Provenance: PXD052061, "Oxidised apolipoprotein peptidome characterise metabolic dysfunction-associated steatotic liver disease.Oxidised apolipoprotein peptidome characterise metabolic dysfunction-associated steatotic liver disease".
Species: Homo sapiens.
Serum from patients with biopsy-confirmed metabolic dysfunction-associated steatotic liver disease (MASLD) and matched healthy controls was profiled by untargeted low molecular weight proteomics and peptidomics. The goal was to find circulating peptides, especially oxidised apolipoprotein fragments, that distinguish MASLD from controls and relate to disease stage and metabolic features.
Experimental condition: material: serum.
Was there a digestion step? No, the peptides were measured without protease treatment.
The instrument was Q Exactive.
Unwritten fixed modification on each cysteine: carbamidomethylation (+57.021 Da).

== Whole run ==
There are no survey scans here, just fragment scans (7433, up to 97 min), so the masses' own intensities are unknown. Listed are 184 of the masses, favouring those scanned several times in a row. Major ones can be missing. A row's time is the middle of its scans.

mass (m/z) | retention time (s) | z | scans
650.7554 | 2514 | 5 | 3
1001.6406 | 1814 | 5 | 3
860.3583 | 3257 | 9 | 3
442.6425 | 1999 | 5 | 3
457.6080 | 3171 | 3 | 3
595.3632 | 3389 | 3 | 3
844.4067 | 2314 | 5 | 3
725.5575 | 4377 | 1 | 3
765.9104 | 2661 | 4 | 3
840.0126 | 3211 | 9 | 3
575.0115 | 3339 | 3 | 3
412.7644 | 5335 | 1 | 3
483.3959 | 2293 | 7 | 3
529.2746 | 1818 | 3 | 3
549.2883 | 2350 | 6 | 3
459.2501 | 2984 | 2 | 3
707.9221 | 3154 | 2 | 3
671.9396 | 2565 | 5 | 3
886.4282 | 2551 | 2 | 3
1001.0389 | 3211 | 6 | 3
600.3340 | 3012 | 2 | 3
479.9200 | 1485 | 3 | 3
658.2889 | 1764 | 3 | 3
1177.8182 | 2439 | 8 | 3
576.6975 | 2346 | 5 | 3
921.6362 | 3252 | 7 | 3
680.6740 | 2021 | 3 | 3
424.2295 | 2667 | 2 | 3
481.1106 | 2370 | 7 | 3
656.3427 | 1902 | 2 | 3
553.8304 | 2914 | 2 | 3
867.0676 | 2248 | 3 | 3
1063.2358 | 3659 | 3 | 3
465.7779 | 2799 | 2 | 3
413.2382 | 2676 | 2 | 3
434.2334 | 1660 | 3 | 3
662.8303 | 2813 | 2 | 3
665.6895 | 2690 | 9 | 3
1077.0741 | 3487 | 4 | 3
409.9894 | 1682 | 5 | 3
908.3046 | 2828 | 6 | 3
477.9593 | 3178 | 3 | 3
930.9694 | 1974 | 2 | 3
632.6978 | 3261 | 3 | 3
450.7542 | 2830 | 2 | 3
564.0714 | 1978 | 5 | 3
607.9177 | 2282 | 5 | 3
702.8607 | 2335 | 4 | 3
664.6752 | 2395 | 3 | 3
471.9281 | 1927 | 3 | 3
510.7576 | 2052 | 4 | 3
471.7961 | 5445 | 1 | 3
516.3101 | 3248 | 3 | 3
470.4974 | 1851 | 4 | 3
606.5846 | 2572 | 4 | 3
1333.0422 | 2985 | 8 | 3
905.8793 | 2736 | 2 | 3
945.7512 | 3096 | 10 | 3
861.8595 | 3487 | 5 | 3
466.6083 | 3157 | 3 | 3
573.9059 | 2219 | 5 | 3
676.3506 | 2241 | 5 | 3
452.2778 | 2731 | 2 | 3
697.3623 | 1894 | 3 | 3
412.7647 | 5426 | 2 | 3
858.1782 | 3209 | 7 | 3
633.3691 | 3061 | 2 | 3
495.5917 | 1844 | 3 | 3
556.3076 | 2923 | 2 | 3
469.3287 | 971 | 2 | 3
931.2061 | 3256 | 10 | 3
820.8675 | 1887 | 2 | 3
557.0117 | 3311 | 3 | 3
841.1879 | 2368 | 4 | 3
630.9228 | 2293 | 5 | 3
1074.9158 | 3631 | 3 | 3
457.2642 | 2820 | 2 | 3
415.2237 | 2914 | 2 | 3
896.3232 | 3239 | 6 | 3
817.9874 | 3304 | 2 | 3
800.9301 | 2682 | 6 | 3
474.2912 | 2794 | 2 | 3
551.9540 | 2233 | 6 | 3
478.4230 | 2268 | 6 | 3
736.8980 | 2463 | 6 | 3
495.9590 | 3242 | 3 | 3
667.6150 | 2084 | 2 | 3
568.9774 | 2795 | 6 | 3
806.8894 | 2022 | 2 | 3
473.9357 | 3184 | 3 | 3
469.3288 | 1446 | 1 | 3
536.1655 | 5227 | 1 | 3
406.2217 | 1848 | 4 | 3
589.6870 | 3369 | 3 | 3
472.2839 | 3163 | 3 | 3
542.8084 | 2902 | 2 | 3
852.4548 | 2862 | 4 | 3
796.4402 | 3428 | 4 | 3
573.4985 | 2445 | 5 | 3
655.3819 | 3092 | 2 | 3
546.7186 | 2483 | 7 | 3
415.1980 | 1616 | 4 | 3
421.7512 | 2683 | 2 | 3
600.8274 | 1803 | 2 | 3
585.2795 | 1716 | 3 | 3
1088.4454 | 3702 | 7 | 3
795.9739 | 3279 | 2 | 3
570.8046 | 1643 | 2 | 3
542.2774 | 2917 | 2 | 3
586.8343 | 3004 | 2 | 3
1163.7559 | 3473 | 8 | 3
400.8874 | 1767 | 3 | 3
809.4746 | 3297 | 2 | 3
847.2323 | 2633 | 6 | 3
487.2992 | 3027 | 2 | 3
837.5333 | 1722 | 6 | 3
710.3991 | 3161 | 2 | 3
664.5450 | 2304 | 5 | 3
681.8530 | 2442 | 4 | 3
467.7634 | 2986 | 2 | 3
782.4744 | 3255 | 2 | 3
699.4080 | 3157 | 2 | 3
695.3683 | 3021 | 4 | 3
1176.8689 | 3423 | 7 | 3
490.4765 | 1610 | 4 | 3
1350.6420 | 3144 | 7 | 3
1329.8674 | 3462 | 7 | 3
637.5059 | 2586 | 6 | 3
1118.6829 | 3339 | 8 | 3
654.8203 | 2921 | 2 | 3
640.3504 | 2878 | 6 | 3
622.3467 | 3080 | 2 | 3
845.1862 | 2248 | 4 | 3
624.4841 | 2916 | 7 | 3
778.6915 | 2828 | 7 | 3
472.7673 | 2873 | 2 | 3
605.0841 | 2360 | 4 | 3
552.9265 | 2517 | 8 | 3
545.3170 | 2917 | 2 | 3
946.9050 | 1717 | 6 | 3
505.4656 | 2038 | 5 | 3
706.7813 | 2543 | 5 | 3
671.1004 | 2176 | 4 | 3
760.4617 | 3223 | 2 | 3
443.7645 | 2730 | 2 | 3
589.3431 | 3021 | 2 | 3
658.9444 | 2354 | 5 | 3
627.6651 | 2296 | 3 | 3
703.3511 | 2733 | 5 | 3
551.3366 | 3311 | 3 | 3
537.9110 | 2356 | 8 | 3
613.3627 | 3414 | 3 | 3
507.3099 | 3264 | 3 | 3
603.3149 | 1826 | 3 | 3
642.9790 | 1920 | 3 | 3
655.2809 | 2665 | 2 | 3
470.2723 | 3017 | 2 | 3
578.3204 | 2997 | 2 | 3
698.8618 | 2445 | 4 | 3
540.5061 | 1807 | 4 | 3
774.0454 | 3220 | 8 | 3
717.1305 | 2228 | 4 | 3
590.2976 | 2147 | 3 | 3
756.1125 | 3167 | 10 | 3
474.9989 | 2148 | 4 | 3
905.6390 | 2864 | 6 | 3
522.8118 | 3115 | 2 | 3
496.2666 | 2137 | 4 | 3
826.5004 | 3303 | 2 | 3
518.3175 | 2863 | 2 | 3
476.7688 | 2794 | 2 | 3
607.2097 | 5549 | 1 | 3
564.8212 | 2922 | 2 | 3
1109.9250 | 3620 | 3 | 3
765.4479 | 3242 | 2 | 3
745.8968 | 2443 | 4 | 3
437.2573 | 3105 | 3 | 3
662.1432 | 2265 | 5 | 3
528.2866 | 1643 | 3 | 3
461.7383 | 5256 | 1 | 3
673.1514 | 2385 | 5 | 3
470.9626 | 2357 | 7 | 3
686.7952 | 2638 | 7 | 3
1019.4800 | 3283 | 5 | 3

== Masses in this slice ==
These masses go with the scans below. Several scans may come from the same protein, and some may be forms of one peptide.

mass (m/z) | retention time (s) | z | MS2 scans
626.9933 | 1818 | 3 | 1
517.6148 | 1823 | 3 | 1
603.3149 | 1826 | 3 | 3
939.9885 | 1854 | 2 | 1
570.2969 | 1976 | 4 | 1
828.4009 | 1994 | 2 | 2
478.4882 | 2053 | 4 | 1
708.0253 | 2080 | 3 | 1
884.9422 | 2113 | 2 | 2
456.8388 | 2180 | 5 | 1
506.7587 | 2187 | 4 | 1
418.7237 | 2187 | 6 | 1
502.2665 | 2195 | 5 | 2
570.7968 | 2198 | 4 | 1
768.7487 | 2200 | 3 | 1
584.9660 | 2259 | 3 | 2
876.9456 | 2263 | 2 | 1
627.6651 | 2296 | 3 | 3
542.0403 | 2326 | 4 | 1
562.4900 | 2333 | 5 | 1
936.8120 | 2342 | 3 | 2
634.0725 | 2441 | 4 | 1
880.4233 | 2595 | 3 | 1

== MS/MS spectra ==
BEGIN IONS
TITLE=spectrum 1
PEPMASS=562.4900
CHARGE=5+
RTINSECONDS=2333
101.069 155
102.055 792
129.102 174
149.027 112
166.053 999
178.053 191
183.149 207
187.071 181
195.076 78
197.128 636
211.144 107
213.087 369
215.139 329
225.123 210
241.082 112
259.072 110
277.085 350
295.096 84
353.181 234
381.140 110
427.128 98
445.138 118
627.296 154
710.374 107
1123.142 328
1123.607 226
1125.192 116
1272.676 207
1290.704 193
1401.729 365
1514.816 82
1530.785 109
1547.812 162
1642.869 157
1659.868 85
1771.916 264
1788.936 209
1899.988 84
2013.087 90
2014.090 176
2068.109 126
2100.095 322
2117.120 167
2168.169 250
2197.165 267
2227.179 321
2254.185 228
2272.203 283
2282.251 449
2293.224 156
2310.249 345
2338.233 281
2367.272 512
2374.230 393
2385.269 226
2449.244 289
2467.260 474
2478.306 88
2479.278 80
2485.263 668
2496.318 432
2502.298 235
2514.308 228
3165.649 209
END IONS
Call: ELQEGARQKLHELQEKLSPLGEEM[+15.9949] (prob. 60%)
From: Apolipoprotein A-I (APOA1, P02647), if the peptide is right
Peaks accounted for: a1 102.055 | y1 166.053 | int. PL-CO 183.149 | int. EG 187.071 | int. PL 211.144 | a2 215.139 | b2-H2O 225.123 | y2-H2O 277.085 | y2 295.096 | b3-H2O 353.181 | y6-CH4SO 627.296 | b12^2+ 710.374 | b11-H2O 1272.676 | b11 1290.704 | b12-H2O 1401.729 | b13-H2O 1514.816 | b14-H2O 1642.869 | b15-H2O 1771.916 | b16-H2O 1899.988 | b17-H2O 2013.087 | b17-NH3 2014.090 | b18-H2O 2100.095 | y18-CH4SO 2117.120 | b19-H2O 2197.165 | b20-H2O 2310.249 | b21-H2O 2367.272 | y21-CH4SO 2374.230 | b21 2385.269 | b22-H2O 2496.318 | y22-CH4SO 2502.298 | b22 2514.308

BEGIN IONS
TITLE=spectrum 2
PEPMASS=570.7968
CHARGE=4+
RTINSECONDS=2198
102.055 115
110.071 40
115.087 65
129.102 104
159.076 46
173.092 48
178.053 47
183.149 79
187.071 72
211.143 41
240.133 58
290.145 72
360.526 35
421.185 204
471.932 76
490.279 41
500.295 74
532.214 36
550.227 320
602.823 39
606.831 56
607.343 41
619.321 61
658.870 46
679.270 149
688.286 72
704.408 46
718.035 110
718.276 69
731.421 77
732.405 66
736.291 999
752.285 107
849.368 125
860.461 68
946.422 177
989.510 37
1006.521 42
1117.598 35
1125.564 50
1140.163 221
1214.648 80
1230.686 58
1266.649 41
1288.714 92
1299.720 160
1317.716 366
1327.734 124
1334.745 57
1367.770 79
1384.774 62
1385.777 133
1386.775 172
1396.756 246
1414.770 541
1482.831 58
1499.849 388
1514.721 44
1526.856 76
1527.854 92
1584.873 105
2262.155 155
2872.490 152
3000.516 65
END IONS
Call: QKLHELQEKLSPLGEEMRD (prob. 99%)
From: Apolipoprotein A-I (APOA1, P02647)
Peaks accounted for: imm(E) 102.055 | imm(H) 110.071 | int. GE-CO 159.076 | int. PL-CO 183.149 | int. GE 187.071 | int. PL 211.143 | b2-NH3 240.133 | y2 290.145 | y3 421.185 | b4-NH3 490.279 | y4-H2O 532.214 | y4 550.227 | b5-NH3 619.321 | b11-H2O^2+ 658.870 | y5 679.270 | y18^3+ 718.035 | y6-H2O 718.276 | b6-H2O 731.421 | b6-NH3 732.405 | y6 736.291 | y7 849.368 | b7-NH3 860.461 | y8 946.422 | b8-NH3 989.510 | b8 1006.521 | b9-NH3 1117.598 | b10-NH3 1230.686 | b11-NH3 1317.716 | b11 1334.745 | b12-NH3 1414.770 | y13-NH3 1514.721 | b13-H2O 1526.856 | b13-NH3 1527.854 | b14-NH3 1584.873

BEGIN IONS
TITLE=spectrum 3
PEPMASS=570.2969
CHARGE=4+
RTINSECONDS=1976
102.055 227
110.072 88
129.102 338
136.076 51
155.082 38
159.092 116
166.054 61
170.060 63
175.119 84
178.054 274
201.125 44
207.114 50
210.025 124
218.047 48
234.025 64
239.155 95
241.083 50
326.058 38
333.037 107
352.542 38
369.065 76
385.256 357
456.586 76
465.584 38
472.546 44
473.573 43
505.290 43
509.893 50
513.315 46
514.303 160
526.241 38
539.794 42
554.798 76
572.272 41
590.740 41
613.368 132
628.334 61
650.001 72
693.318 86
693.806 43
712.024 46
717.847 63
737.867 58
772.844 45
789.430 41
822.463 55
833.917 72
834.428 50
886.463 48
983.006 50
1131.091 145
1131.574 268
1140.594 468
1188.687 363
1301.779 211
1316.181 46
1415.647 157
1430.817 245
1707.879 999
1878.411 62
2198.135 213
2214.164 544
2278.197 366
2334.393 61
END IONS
Call: KWQEEM[+15.9949]ELYRQKVEPLR (prob. 99%)
From: Apolipoprotein A-I (APOA1, P02647)
Peaks accounted for: imm(E) 102.055 | imm(Y) 136.076 | imm(W) 159.092 | y1 175.119 | y3 385.256 | y8^2+ 513.315 | y4 514.303 | y5 613.368 | y12^2+ 789.430 | y9 1188.687 | y10 1301.779 | y11 1430.817

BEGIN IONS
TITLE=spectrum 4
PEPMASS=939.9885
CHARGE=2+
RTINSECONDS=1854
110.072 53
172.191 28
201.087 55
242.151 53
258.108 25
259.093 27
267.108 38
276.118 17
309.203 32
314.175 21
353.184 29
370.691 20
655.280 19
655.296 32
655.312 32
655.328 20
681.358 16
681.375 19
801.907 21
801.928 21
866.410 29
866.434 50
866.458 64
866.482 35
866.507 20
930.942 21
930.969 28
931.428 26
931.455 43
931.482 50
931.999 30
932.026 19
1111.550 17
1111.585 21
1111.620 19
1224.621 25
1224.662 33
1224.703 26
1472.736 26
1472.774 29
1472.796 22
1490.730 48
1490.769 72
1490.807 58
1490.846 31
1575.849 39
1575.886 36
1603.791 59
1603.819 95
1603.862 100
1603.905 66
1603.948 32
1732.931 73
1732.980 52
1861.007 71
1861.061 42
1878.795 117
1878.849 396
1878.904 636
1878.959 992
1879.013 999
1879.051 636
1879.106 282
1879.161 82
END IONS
Call: AELQEGARQKLHELQE (prob. 90%)
From: Apolipoprotein A-I (APOA1, P02647)
Peaks accounted for: imm(H) 110.072 | b2 201.087 | y2-H2O 258.108 | y2-NH3 259.093 | y2 276.118 | b3 314.175 | y5 655.312 | b12^2+ 681.375 | b15^2+ 866.458 | precursor-H2O^2+ 930.969 | precursor-NH3^2+ 931.482 | b10 1111.585 | b11 1224.662 | b13-H2O 1472.774 | b13 1490.769 | a14 1575.849 | b14 1603.862 | precursor 1878.959

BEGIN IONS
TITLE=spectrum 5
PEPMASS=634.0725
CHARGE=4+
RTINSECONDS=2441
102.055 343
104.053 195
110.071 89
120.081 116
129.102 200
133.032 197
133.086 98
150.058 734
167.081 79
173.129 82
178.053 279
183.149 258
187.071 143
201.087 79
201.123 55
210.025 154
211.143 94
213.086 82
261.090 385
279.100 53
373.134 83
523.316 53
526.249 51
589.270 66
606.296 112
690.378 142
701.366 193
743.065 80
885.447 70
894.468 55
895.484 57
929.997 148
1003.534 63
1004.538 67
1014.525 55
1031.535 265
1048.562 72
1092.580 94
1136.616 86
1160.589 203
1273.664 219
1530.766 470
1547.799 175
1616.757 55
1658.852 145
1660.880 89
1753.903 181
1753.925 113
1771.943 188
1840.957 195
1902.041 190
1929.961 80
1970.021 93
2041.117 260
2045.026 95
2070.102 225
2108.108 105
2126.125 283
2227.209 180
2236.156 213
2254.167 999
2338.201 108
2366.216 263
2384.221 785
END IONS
Call: [-17.0265]-QEGARQKLHELQEKLSPLGEEM (prob. 99%)
From: Apolipoprotein A-I (APOA1, P02647)
Peaks accounted for: imm(E) 102.055 | imm(M) 104.053 | imm(H) 110.071 | y1 150.058 | int. LS-CO 173.129 | int. PL-CO 183.149 | int. EG 187.071 | int. LS 201.123 | int. PL 211.143 | a2 213.086 | y2-H2O 261.090 | y2 279.100 | int. PLGEE 526.249 | b18^3+ 690.378 | b12^2+ 701.366 | b8 894.468 | b16^2+ 929.997 | b9-NH3 1014.525 | b9 1031.535 | b10 1160.589 | b11 1273.664 | b13 1530.766 | b14 1658.852 | b15-H2O 1753.925 | b15 1771.943 | b16-H2O 1840.957 | b19-H2O 2108.108 | b19 2126.125 | y19 2236.156 | b21-H2O 2366.216 | b21 2384.221

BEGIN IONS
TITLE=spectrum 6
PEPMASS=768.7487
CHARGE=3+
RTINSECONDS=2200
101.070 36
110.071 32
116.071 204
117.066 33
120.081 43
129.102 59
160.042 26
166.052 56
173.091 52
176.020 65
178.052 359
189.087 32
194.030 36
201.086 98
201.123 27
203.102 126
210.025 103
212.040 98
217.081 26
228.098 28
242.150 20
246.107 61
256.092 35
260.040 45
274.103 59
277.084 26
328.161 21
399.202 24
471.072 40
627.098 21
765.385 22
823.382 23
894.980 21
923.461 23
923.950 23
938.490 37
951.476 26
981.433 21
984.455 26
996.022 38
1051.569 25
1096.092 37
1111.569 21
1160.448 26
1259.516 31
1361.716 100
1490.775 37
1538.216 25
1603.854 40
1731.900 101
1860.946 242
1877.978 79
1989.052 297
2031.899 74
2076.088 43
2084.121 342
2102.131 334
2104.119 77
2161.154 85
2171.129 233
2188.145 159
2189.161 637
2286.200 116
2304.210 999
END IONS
Against scan 4, the neutral mass is about 425.26 Da heavier. Recurring here: that scan's b2, b10, b13 and b14.
Call: AELQEGARQKLHELQEKLSP (prob. 99%)
From: Apolipoprotein A-I (APOA1, P02647)
Peaks accounted for: imm(Q) 101.070 | imm(H) 110.071 | y1 116.071 | a2 173.091 | b2 201.086 | int. LS 201.123 | y2 203.102 | int. LQ 242.150 | y17^2+ 996.022 | b18^2+ 1051.569 | b10 1111.569 | b12 1361.716 | b13 1490.775 | b14 1603.854 | b15 1731.900 | b16 1860.946 | b17 1989.052 | b18-H2O 2084.121 | b18 2102.131 | y18 2104.119 | a19 2161.154 | b19-H2O 2171.129 | b19 2189.161 | precursor 2304.210

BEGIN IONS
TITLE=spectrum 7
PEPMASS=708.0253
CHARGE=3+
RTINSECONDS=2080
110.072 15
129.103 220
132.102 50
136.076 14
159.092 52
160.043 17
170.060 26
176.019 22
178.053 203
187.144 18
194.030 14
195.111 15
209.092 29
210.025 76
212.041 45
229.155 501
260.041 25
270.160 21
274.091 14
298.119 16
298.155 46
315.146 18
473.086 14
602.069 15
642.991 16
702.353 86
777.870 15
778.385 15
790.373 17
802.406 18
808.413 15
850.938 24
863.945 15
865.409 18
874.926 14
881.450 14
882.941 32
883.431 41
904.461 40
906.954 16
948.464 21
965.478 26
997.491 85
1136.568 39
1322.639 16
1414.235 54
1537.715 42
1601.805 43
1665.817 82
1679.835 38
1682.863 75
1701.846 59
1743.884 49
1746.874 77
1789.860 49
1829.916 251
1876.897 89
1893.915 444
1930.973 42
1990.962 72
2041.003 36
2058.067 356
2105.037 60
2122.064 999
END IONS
Call: KWQEEM[+15.9949]ELYRQKVEPL (prob. 99%)
From: Apolipoprotein A-I (APOA1, P02647)
Peaks accounted for: y1 132.102 | imm(Y) 136.076 | imm(W) 159.092 | y2 229.155 | b2-NH3 298.155 | precursor-NH3^3+ 702.353 | b13^2+ 882.941 | y15^2+ 997.491 | b11 1537.715 | b12-CH4SO 1601.805 | b12 1665.817 | y13 1679.835 | y14-CH4SO 1743.884 | b13-H2O 1746.874 | b14-CH4SO 1829.916 | b14-NH3 1876.897 | b14 1893.915 | b15 1990.962 | precursor 2122.064

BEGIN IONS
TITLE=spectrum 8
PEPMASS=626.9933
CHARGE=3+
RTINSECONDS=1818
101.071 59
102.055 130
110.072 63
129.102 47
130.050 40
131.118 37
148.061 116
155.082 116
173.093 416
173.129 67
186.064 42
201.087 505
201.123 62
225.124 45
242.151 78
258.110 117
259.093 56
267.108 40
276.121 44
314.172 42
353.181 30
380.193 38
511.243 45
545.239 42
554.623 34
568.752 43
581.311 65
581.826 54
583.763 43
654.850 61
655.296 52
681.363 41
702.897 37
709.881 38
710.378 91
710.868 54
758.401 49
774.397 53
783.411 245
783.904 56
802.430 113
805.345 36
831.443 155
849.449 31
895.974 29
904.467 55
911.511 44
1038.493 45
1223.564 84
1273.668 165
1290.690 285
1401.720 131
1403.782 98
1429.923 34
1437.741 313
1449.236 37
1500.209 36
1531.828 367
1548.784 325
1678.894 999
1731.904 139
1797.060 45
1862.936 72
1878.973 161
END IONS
Same neutral mass as scan 4, in a different charge state. Recurring here: scan 4's b2, b3, b12^2+, y2 and y5.
Call: AELQEGARQKLHELQE (prob. 99%)
From: Apolipoprotein A-I (APOA1, P02647)
Peaks accounted for: imm(Q) 101.071 | imm(E) 102.055 | imm(H) 110.072 | y1-H2O 130.050 | y1 148.061 | a2 173.093 | b2 201.087 | int. LQ 242.151 | y2-H2O 258.110 | y2-NH3 259.093 | int. HE 267.108 | y2 276.121 | b3 314.172 | int. LHE 380.193 | y9-H2O^2+ 581.826 | y11^2+ 654.850 | y5 655.296 | b12^2+ 681.363 | y12-H2O^2+ 710.378 | y12-NH3^2+ 710.868 | y13-H2O^2+ 774.397 | y13^2+ 783.411 | b14^2+ 802.430 | y14-NH3^2+ 831.443 | y15^2+ 904.467 | y11-H2O 1290.690 | y12 1437.741 | y13-NH3 1548.784 | y14 1678.894 | b15 1731.904 | precursor 1878.973

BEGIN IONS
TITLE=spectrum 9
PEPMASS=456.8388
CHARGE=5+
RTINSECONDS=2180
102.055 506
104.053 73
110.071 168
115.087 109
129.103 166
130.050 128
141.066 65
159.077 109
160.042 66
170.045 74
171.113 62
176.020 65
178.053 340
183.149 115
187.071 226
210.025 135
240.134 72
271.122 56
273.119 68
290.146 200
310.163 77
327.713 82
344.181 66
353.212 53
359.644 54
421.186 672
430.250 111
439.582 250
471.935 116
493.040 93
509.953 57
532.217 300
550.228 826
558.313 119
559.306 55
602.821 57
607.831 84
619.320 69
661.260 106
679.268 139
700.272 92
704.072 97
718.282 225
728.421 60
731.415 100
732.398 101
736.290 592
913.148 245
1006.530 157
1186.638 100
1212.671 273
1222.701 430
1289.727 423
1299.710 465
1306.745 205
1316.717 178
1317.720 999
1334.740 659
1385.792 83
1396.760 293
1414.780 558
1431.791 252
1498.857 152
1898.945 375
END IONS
The same neutral mass as scan 2, in a different charge state and at about the same time. Recurring here: scan 2's b8, b11, y2, y3, y4, y5 and y6.
Call: QKLHELQEKLSPLGEEMRD (prob. 90%)
From: Apolipoprotein A-I (APOA1, P02647)
Peaks accounted for: imm(E) 102.055 | imm(M) 104.053 | imm(H) 110.071 | int. GE-CO 159.077 | int. LG 171.113 | int. GE 187.071 | b2-NH3 240.134 | y2-NH3 273.119 | y2 290.146 | b5-NH3^2+ 310.163 | y6-H2O^2+ 359.644 | y3 421.186 | y4-H2O 532.217 | y4 550.228 | b9-NH3^2+ 559.306 | b5-NH3 619.320 | y5-H2O 661.260 | y5 679.268 | y6-H2O 718.282 | b6-H2O 731.415 | b6-NH3 732.398 | y6 736.290 | b8 1006.530 | a11 1306.745 | b11-NH3 1317.720 | b11 1334.740 | b12 1431.791

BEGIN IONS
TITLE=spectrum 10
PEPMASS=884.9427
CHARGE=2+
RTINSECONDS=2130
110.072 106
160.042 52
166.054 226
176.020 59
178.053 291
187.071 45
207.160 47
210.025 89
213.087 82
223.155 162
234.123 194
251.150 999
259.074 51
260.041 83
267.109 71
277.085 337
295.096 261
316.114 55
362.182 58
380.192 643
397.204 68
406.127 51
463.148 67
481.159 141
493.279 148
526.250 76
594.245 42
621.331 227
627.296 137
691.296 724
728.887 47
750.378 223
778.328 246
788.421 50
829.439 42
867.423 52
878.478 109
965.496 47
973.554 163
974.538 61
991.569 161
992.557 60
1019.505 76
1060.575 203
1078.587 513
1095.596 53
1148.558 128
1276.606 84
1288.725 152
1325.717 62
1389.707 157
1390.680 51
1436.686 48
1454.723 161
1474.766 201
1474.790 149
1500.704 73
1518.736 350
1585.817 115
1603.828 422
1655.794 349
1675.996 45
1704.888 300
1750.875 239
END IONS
Call: LHELQEKLSPLGEEM[+15.9949] (prob. 99%)
From: Apolipoprotein A-I (APOA1, P02647)
Peaks accounted for: imm(H) 110.072 | y1 166.054 | int. GE 187.071 | a2 223.155 | b2 251.150 | int. HE 267.109 | y2-H2O 277.085 | y2 295.096 | int. GEE 316.114 | b3-H2O 362.182 | b3 380.192 | y3-H2O 406.127 | y4-H2O 463.148 | y4 481.159 | b4 493.279 | int. PLGEE 526.250 | y5 594.245 | b5 621.331 | y6-CH4SO 627.296 | y6 691.296 | b13-H2O^2+ 728.887 | b6 750.378 | y7 778.328 | b7 878.478 | b8-H2O 973.554 | b8-NH3 974.538 | b8 991.569 | y9 1019.505 | b9-H2O 1060.575 | b9 1078.587 | y10 1148.558 | y11 1276.606 | b11 1288.725 | y12 1389.707 | b13 1474.790 | y13 1518.736 | b14-H2O 1585.817 | b14 1603.828 | y14 1655.794

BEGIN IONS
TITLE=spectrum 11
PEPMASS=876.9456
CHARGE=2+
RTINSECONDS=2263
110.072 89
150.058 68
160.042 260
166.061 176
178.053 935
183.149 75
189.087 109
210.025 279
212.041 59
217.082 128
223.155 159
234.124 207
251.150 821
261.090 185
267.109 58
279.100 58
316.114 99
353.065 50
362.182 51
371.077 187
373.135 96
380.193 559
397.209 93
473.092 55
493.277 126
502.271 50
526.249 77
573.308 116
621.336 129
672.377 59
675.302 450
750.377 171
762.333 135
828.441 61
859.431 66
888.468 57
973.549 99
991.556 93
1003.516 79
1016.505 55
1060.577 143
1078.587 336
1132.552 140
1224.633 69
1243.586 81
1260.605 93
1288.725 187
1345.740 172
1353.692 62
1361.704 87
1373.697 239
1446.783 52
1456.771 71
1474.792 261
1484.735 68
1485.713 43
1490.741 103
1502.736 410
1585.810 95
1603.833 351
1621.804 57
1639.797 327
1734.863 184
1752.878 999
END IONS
Compared with scan 10, the neutral mass is about 15.99 Da lighter. Shared peaks include scan 10's b4, b5, b6, b8, b9, b11, b13 and b14. Shifted by that mass: that scan's y1 to 150.058, y2 to 279.100, y6 to 675.302, y7 to 762.333, y9 to 1003.516.
Call: LHELQEKLSPLGEEM (prob. 99%)
From: Apolipoprotein A-I (APOA1, P02647)
Peaks accounted for: imm(H) 110.072 | y1 150.058 | a2 223.155 | b2 251.150 | y2-H2O 261.090 | int. HE 267.109 | y2 279.100 | int. GEE 316.114 | b3-H2O 362.182 | b3 380.193 | int. PLGE 397.209 | b4 493.277 | int. PLGEE 526.249 | b5 621.336 | y6 675.302 | b6 750.377 | y7 762.333 | b8-H2O 973.549 | b8 991.556 | y9 1003.516 | b9-H2O 1060.577 | b9 1078.587 | y10 1132.552 | y11-NH3 1243.586 | y11 1260.605 | b11 1288.725 | b12 1345.740 | y12 1373.697 | b13-H2O 1456.771 | b13 1474.792 | y13-H2O 1484.735 | y13-NH3 1485.713 | y13 1502.736 | b14-H2O 1585.810 | b14 1603.833 | y14 1639.797 | precursor 1752.878

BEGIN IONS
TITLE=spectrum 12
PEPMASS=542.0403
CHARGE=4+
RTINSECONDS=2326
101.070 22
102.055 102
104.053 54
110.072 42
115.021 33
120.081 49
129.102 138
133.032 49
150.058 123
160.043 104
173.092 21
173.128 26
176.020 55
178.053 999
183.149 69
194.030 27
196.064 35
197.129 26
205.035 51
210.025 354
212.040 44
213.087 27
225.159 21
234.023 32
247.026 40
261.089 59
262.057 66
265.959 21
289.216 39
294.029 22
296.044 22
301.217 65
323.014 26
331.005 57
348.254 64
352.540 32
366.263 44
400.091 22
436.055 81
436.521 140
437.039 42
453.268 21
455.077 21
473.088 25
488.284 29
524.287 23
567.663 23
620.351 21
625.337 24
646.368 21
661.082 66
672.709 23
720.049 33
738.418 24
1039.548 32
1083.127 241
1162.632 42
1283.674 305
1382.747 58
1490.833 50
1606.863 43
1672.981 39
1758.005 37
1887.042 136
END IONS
Compared with scan 11, the neutral mass is about 412.26 Da heavier. Recurring here: that scan's y1. Moved by the same mass: that scan's b6 to 1162.632 (b9 here), b9 to 1490.833 (b12 here), b12 to 1758.005 (b15 here), b13 to 1887.042 (b16 here).
Call: RQKLHELQEKLSPLGEEM (prob. 90%)
From: Apolipoprotein A-I (APOA1, P02647)
Peaks accounted for: imm(Q) 101.070 | imm(E) 102.055 | imm(M) 104.053 | imm(H) 110.072 | y1 150.058 | y2-H2O 261.089 | b7^2+ 453.268 | b14^3+ 567.663 | b5-NH3 646.368 | b17^3+ 672.709 | b9 1162.632 | b12 1490.833 | b15 1758.005 | b16 1887.042

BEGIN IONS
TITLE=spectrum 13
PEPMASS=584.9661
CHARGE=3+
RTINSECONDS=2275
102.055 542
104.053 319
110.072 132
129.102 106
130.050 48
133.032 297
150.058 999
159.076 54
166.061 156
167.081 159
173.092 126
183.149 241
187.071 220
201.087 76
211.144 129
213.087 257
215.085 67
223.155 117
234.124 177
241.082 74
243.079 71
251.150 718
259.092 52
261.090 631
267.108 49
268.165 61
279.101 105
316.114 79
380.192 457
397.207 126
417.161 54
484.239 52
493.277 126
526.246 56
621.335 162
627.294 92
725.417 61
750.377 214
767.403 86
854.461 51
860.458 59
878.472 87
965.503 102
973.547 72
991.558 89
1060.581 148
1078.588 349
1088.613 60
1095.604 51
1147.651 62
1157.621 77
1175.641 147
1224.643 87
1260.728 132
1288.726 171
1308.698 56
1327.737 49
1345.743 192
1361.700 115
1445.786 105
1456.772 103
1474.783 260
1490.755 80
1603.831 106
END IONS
Same neutral mass as scan 11, at another charge and at about the same time. Recurring here: scan 11's b8, b9, b11, b12, b13, b14, y1 and y2.
Call: LHELQEKLSPLGEEM (prob. 99%)
From: Apolipoprotein A-I (APOA1, P02647)
Peaks accounted for: imm(E) 102.055 | imm(M) 104.053 | imm(H) 110.072 | y1 150.058 | int. GE-CO 159.076 | int. PL-CO 183.149 | int. GE 187.071 | int. PL 211.144 | a2 223.155 | int. EE-H2O 241.082 | b2 251.150 | int. EE 259.092 | y2-H2O 261.090 | int. HE 267.108 | int. PLG 268.165 | y2 279.101 | int. GEE 316.114 | b3 380.192 | int. PLGE 397.207 | b4 493.277 | b5 621.335 | b6 750.377 | b7-H2O 860.458 | b7 878.472 | b8-H2O 973.547 | b8 991.558 | b9-H2O 1060.581 | b9 1078.588 | a10 1147.651 | b10-H2O 1157.621 | b10 1175.641 | a11 1260.728 | b11 1288.726 | b12-H2O 1327.737 | b12 1345.743 | b13-H2O 1456.772 | b13 1474.783 | b14 1603.831

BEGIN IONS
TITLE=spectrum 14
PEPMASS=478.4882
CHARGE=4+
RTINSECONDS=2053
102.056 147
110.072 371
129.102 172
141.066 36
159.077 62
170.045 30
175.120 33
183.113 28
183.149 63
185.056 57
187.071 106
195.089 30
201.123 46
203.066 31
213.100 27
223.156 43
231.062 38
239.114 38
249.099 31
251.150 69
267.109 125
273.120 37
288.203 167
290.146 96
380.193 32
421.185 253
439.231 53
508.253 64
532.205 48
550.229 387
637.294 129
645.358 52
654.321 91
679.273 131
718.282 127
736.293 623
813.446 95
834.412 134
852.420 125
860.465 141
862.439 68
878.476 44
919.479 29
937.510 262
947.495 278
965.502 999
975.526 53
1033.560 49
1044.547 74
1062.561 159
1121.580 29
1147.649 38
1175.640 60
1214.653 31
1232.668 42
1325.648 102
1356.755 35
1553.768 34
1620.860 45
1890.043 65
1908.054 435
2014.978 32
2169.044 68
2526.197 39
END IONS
Relative to scan 9, the neutral mass is about 369.23 Da lighter. Shared peaks include that scan's y2, y3, y4, y5 and y6. Shifted by that mass: scan 9's b8 to 637.294 (b5 here), b11 to 965.502 (b8 here), b12 to 1062.561 (b9 here).
Call: HELQEKLSPLGEEMRD (prob. 99%)
From: Apolipoprotein A-I (APOA1, P02647)
Peaks accounted for: imm(E) 102.056 | imm(H) 110.072 | int. GE-CO 159.077 | int. LS-H2O 183.113 | int. GE 187.071 | int. LS 201.123 | a2 239.114 | b2-H2O 249.099 | b2 267.109 | y2-NH3 273.120 | y2 290.146 | b3 380.193 | y3 421.185 | b4 508.253 | y4 550.229 | b5 637.294 | y5 679.273 | y6-H2O 718.282 | y6 736.293 | b7-H2O 860.465 | b7 878.476 | a8 937.510 | b8-H2O 947.495 | b8 965.502 | b9-H2O 1044.547 | b9 1062.561 | a10 1147.649 | b10 1175.640 | b11-H2O 1214.653 | b11 1232.668

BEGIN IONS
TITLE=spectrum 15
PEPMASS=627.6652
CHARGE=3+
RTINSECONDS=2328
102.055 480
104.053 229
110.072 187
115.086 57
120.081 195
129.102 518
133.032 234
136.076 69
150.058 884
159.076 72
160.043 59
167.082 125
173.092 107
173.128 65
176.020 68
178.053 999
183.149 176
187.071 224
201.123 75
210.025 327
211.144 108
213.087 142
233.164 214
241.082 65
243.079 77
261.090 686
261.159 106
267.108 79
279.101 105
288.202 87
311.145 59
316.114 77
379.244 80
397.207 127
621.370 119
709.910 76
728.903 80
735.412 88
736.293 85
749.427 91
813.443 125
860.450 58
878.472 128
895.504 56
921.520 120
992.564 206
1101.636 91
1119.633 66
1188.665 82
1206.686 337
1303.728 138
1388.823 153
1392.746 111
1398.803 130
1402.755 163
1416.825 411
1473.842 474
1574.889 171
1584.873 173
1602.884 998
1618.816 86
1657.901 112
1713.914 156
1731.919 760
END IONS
Against scan 11, this peptide measures about 128.10 Da heavier. Recurring here: scan 11's y1 and y2. Moved by the same mass: that scan's b2 to 379.244 (b3 here), b4 to 621.370 (b5 here), b5 to 749.427 (b6 here), b6 to 878.472 (b7 here), b9 to 1206.686 (b10 here).
Call: KLHELQEKLSPLGEEM (prob. 99%)
From: Apolipoprotein A-I (APOA1, P02647)
Peaks accounted for: imm(E) 102.055 | imm(M) 104.053 | imm(H) 110.072 | y1 150.058 | int. GE-CO 159.076 | int. LS-CO 173.128 | int. PL-CO 183.149 | int. GE 187.071 | int. LS 201.123 | int. PL 211.144 | y2-H2O 261.090 | int. HE 267.108 | y2 279.101 | int. GEE 316.114 | b3 379.244 | int. PLGE 397.207 | b5 621.370 | b13-NH3^2+ 728.903 | b6 749.427 | b7-H2O 860.450 | b7 878.472 | b9-H2O 1101.636 | b10-H2O 1188.665 | b10 1206.686 | b11 1303.728 | a12 1388.823 | b12-H2O 1398.803 | b12 1416.825 | b13 1473.842 | a14 1574.889 | b14-H2O 1584.873 | b14 1602.884 | b15-H2O 1713.914 | b15 1731.919

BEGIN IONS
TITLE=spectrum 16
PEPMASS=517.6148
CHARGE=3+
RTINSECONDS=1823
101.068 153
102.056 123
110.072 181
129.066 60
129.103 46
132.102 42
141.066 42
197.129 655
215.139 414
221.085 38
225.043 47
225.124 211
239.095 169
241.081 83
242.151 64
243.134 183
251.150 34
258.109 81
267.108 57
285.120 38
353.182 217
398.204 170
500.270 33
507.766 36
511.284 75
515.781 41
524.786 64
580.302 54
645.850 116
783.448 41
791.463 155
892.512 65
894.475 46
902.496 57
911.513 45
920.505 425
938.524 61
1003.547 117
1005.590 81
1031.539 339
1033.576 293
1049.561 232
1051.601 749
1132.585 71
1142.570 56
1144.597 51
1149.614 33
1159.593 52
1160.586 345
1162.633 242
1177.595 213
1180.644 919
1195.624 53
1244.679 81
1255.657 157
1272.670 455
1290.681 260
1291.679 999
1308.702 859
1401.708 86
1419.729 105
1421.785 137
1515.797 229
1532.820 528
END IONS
Call: ELQEGARQKLHEL (prob. 99%)
From: Apolipoprotein A-I (APOA1, P02647)
Peaks accounted for: a1 102.056 | imm(H) 110.072 | int. GA 129.066 | y1 132.102 | a2 215.139 | b2-H2O 225.124 | int. LQ 242.151 | b2 243.134 | int. LH 251.150 | int. QE 258.109 | int. HE 267.108 | b3-H2O 353.182 | y3 398.204 | y4 511.284 | b11^2+ 645.850 | y9 1051.601 | y10-H2O 1162.633 | y10 1180.644 | b11-H2O 1272.670 | b11 1290.681 | y11-NH3 1291.679 | y11 1308.702 | b12 1419.729 | y12 1421.785

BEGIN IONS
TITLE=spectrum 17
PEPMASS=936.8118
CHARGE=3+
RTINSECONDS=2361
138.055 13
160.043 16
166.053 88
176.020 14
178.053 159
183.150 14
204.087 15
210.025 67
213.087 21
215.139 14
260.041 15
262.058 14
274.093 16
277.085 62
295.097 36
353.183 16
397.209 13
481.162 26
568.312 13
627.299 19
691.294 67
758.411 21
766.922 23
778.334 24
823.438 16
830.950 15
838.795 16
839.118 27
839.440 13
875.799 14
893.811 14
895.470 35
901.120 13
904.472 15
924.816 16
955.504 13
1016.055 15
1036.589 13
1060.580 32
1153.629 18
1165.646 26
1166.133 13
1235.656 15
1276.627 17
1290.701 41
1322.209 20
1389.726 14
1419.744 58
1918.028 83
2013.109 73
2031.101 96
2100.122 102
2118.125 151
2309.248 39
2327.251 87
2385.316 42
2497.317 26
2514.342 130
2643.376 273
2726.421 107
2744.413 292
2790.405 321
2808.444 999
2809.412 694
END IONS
Against scan 10, the neutral mass is about 1039.54 Da heavier. The peaks in common include that scan's y1, y2, y4, y6, y7, y11 and y12. Moved by the same mass: that scan's b2 to 1290.701 (b11 here), b3 to 1419.744 (b12 here), b7 to 1918.028 (b16 here), b8 to 2031.101 (b17 here), b9 to 2118.125 (b18 here).
Call: ELQEGARQKLHELQEKLSPLGEEM[+15.9949] (prob. 99%)
From: Apolipoprotein A-I (APOA1, P02647)
Peaks accounted for: y1 166.053 | a2 215.139 | y2-H2O 277.085 | y2 295.097 | b3-H2O 353.183 | int. PLGE 397.209 | y4 481.162 | b10-H2O^2+ 568.312 | y6-CH4SO 627.299 | y6 691.294 | b13-NH3^2+ 758.411 | b13^2+ 766.922 | y7 778.334 | b14^2+ 830.950 | b15^2+ 895.470 | b17^2+ 1016.055 | b10 1153.629 | y11 1276.627 | b11 1290.701 | b23^2+ 1322.209 | y12 1389.726 | b12 1419.744 | b16 1918.028 | b17-H2O 2013.109 | b17 2031.101 | b18-H2O 2100.122 | b18 2118.125 | y20 2309.248 | b21 2385.316 | b22-NH3 2497.317 | b22 2514.342 | b23 2643.376 | precursor 2808.444

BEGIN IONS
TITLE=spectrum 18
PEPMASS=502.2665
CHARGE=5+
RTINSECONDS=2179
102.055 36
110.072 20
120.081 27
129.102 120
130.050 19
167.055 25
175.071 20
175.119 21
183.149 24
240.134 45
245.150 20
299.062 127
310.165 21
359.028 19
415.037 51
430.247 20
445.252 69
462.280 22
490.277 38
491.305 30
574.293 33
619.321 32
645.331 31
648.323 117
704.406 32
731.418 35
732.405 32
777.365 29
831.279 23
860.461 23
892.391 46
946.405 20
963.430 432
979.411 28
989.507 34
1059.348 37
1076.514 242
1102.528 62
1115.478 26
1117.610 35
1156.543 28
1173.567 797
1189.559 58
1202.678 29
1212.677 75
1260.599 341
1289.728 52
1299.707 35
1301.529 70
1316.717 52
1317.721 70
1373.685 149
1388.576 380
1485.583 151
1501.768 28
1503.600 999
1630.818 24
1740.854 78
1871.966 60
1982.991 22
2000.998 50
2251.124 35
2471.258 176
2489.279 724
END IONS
Relative to scan 2, the neutral mass is about 227.14 Da heavier. Moved by the same mass: that scan's y3 to 648.323 (y5 here), y4 to 777.365 (y6 here), y6 to 963.430 (y8 here), y7 to 1076.514 (y9 here), y8 to 1173.567 (y10 here).
Call: QKLHELQEKLSPLGEEMRDRA (prob. 99%)
From: Apolipoprotein A-I (APOA1, P02647)
Peaks accounted for: imm(E) 102.055 | imm(H) 110.072 | b2-H2O^2+ 120.081 | b2-NH3 240.134 | b4-H2O^2+ 245.150 | b5-NH3^2+ 310.165 | b7-H2O^2+ 430.247 | b4-NH3 490.277 | b5-NH3 619.321 | y5 648.323 | b6-H2O 731.418 | b6-NH3 732.405 | y6 777.365 | b7-NH3 860.461 | y8-NH3 946.405 | y8 963.430 | b8-NH3 989.507 | y9 1076.514 | y10-NH3 1156.543 | y10 1173.567 | y11 1260.599 | b11-NH3 1317.721 | y12 1373.685 | y13 1501.768 | y14 1630.818 | y15-H2O 1740.854 | y16 1871.966 | y17-H2O 1982.991 | y17 2000.998

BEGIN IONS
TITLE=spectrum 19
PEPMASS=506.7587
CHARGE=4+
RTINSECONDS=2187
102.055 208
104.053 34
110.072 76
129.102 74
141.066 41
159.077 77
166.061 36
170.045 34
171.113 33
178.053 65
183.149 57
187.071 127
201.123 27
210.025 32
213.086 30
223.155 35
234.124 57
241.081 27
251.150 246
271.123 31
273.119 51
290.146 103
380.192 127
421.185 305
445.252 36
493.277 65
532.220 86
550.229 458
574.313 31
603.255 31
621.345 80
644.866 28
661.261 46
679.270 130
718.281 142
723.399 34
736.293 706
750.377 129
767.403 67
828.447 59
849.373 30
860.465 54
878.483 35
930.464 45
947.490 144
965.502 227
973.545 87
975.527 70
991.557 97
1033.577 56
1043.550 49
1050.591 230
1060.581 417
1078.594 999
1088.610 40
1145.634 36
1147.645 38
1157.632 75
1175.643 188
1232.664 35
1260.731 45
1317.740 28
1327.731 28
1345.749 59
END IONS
Relative to scan 14, the neutral mass is about 113.08 Da heavier. Recurring here: scan 14's y2, y3, y4, y5 and y6. Shifted by that mass: that scan's b2 to 380.192 (b3 here), b3 to 493.277 (b4 here), b5 to 750.377 (b6 here), b7 to 991.557 (b8 here), b8 to 1078.594 (b9 here).
Call: LHELQEKLSPLGEEMRD (prob. 99%)
From: Apolipoprotein A-I (APOA1, P02647)
Peaks accounted for: imm(E) 102.055 | imm(M) 104.053 | imm(H) 110.072 | int. GE-CO 159.077 | int. LG 171.113 | int. GE 187.071 | int. LS 201.123 | a2 223.155 | b2 251.150 | y2-NH3 273.119 | y2 290.146 | b3 380.192 | y3 421.185 | b4 493.277 | y4-H2O 532.220 | y4 550.229 | b11^2+ 644.866 | y5-H2O 661.261 | y5 679.270 | y6-H2O 718.281 | y6 736.293 | b6 750.377 | y7 849.373 | b7-H2O 860.465 | b8-H2O 973.545 | b8 991.557 | a9 1050.591 | b9-H2O 1060.581 | b9 1078.594 | a10 1147.645 | b10-H2O 1157.632 | b10 1175.643 | b12-H2O 1327.731 | b12 1345.749

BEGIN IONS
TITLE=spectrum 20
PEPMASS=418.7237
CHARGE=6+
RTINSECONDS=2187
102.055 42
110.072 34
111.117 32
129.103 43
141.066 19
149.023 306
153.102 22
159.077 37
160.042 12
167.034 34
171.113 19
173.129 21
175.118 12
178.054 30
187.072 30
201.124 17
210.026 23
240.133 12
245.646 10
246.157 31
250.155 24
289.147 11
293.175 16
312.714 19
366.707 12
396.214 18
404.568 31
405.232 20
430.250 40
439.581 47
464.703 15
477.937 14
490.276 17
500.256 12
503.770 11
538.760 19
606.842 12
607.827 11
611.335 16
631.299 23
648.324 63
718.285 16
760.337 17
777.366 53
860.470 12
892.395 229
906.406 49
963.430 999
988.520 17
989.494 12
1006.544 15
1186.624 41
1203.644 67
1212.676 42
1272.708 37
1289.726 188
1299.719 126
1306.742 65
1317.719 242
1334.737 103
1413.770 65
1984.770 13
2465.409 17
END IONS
The same neutral mass as scan 18, in a different charge state and at about the same time. Recurring here: that scan's y5, y6 and y8.
Call: QKLHELQEKLSPLGEEMRDRA (prob. 90%)
From: Apolipoprotein A-I (APOA1, P02647)
Peaks accounted for: imm(E) 102.055 | imm(H) 110.072 | int. GE-CO 159.077 | int. LG 171.113 | int. LS-CO 173.129 | int. GE 187.072 | int. LS 201.124 | b2-NH3 240.133 | b4-NH3^2+ 245.646 | y2 246.157 | b6-NH3^2+ 366.707 | b12^3+ 477.937 | b4-NH3 490.276 | y4-NH3 500.256 | b8^2+ 503.770 | y9^2+ 538.760 | y5-NH3 631.299 | y5 648.324 | y6-NH3 760.337 | y6 777.366 | b7-NH3 860.470 | y7 906.406 | y8 963.430 | b8-H2O 988.520 | b8-NH3 989.494 | b8 1006.544 | a11 1306.742 | b11-NH3 1317.719 | b11 1334.737 | b12-H2O 1413.770

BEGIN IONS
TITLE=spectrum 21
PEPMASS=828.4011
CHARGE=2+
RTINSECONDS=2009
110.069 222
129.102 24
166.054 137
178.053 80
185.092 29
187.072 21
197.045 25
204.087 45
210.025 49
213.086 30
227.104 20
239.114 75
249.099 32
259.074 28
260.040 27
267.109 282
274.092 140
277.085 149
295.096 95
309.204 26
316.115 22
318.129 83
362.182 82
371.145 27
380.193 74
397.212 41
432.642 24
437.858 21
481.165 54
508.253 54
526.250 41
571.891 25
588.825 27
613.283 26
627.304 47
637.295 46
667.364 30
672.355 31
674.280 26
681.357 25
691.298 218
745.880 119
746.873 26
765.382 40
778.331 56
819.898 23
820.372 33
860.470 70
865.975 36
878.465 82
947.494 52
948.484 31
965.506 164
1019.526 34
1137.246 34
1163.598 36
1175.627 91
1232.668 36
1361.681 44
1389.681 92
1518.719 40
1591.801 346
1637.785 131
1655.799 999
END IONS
Compared with scan 10, this peptide measures about 113.08 Da lighter. The peaks in common include scan 10's y1, y2, y4, y6, y7, y12 and y13. Shifted by that mass: that scan's b3 to 267.109 (b2 here), b4 to 380.193 (b3 here), b5 to 508.253 (b4 here), b6 to 637.295 (b5 here), b7 to 765.382 (b6 here).
Call: HELQEKLSPLGEEM[+15.9949] (prob. 99%)
From: Apolipoprotein A-I (APOA1, P02647)
Peaks accounted for: imm(H) 110.069 | y1 166.054 | int. SP 185.092 | int. GE 187.072 | a2 239.114 | b2-H2O 249.099 | b2 267.109 | y2-H2O 277.085 | y2 295.096 | int. GEE 316.115 | b3-H2O 362.182 | b3 380.193 | y4 481.165 | b4 508.253 | int. PLGEE 526.250 | b5 637.295 | b12-H2O^2+ 672.355 | b12^2+ 681.357 | y6 691.298 | b13^2+ 745.880 | b6 765.382 | y7 778.331 | precursor-NH3^2+ 819.898 | b7-H2O 860.470 | b7 878.465 | b8-H2O 947.494 | b8-NH3 948.484 | b8 965.506 | b10 1175.627 | b11 1232.668 | y12 1389.681 | y13 1518.719 | precursor 1655.799

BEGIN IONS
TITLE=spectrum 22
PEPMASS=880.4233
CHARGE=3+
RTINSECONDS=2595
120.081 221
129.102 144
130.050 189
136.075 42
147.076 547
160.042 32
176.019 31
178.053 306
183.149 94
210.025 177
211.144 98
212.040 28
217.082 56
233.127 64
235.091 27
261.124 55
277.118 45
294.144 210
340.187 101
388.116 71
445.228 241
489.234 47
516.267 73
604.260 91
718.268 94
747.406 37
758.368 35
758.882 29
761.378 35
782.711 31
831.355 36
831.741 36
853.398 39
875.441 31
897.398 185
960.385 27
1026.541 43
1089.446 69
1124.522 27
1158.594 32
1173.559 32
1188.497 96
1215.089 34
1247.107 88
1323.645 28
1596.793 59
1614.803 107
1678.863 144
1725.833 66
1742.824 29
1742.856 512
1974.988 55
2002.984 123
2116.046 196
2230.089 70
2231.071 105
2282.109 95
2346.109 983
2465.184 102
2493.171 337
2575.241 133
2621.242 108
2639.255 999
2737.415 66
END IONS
Call: [-17.0265]-QEM[+15.9949]SKDLEEVKAKVQPYLDDFQ (prob. 99%)
From: Apolipoprotein A-I (APOA1, P02647)
Peaks accounted for: imm(F) 120.081 | y1-NH3 130.050 | imm(Y) 136.075 | y1 147.076 | int. PY-CO 233.127 | int. PY 261.124 | y2-NH3 277.118 | y2 294.144 | b3 388.116 | int. PYLD 489.234 | int. PYLDD 604.260 | b6 718.268 | b13^2+ 758.368 | b7 831.355 | y7 897.398 | b8 960.385 | b9 1089.446 | y9 1124.522 | b20^2+ 1173.559 | b10 1188.497 | b21^2+ 1247.107 | y11 1323.645 | b14-H2O 1596.793 | b14 1614.803 | b15-CH4SO 1678.863 | b15-NH3 1725.833 | b15 1742.856 | a17 1974.988 | b17 2002.984 | b18 2116.046 | b19 2231.071 | b20-CH4SO 2282.109 | b20 2346.109 | a21 2465.184 | b21 2493.171 | precursor 2639.255

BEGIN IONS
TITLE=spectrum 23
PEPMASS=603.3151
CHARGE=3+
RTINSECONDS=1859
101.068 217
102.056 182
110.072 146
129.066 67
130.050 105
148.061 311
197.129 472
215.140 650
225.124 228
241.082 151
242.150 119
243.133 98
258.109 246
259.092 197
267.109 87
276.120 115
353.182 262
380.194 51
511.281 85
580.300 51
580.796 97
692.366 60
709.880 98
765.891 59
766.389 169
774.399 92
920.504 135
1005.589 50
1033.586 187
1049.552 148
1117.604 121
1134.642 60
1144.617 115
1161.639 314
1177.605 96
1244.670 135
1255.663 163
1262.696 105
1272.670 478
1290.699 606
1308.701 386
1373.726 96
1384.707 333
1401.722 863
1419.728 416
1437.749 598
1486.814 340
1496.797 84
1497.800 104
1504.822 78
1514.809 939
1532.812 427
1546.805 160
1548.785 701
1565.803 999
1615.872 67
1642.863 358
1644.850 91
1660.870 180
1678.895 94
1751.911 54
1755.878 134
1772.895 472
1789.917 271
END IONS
Compared with scan 8, the neutral mass is about 71.03 Da lighter. Recurring here: that scan's y1, y2, y12 and y14. Moved by the same mass: scan 8's b3 to 243.133 (b2 here), b15 to 1660.870 (b14 here).
Call: ELQEGARQKLHELQE (prob. 98%)
From: Apolipoprotein A-I (APOA1, P02647)
Peaks accounted for: a1 102.056 | imm(H) 110.072 | int. GA 129.066 | y1-H2O 130.050 | y1 148.061 | a2 215.140 | b2-H2O 225.124 | int. LQ 242.150 | b2 243.133 | y2-H2O 258.109 | y2-NH3 259.092 | int. HE 267.109 | y2 276.120 | b3-H2O 353.182 | int. LHE 380.194 | b7-H2O 766.389 | y13-H2O^2+ 774.399 | a11 1262.696 | b11-H2O 1272.670 | b11 1290.699 | y11 1308.701 | b12-H2O 1401.722 | b12 1419.728 | y12 1437.749 | a13 1504.822 | b13-H2O 1514.809 | b13 1532.812 | y13-NH3 1548.785 | y13 1565.803 | b14-H2O 1642.863 | b14 1660.870 | y14 1678.895

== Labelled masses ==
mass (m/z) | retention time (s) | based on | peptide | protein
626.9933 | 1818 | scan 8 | AELQEGARQKLHELQE | APOA1
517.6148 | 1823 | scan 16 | ELQEGARQKLHEL | APOA1
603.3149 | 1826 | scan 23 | ELQEGARQKLHELQE | APOA1
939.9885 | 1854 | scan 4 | AELQEGARQKLHELQE | APOA1
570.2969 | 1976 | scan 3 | KWQEEM[+15.9949]ELYRQKVEPLR | APOA1
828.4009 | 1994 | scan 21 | HELQEKLSPLGEEM[+15.9949] | APOA1
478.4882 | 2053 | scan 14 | HELQEKLSPLGEEMRD | APOA1
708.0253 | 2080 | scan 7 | KWQEEM[+15.9949]ELYRQKVEPL | APOA1
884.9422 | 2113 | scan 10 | LHELQEKLSPLGEEM[+15.9949] | APOA1
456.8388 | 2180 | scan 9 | QKLHELQEKLSPLGEEMRD | APOA1
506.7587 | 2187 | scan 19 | LHELQEKLSPLGEEMRD | APOA1
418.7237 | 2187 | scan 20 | QKLHELQEKLSPLGEEMRDRA | APOA1
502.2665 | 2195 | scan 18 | QKLHELQEKLSPLGEEMRDRA | APOA1
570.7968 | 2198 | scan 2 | QKLHELQEKLSPLGEEMRD | APOA1
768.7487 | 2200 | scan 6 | AELQEGARQKLHELQEKLSP | APOA1
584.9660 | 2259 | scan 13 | LHELQEKLSPLGEEM | APOA1
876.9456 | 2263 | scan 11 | LHELQEKLSPLGEEM | APOA1
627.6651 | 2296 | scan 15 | KLHELQEKLSPLGEEM | APOA1
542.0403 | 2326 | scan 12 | RQKLHELQEKLSPLGEEM | APOA1
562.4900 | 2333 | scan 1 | ELQEGARQKLHELQEKLSPLGEEM[+15.9949] (uncertain) | APOA1, if the peptide is right
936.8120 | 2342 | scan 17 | ELQEGARQKLHELQEKLSPLGEEM[+15.9949] | APOA1
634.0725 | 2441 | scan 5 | [-17.0265]-QEGARQKLHELQEKLSPLGEEM | APOA1
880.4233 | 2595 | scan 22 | [-17.0265]-QEM[+15.9949]SKDLEEVKAKVQPYLDDFQ | APOA1

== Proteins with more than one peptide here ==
- Scans 2, 3, 4, 5, 6, 7, 8, 9, 10, 11, 12, 13, 14, 15, 16, 17, 18, 19, 20, 21, 22 and 23: 17 peptides of Apolipoprotein A-I (APOA1, P02647). These scans cover residues 108-129 and 131-176 of its 267 residues. Scan 1 may belong here too.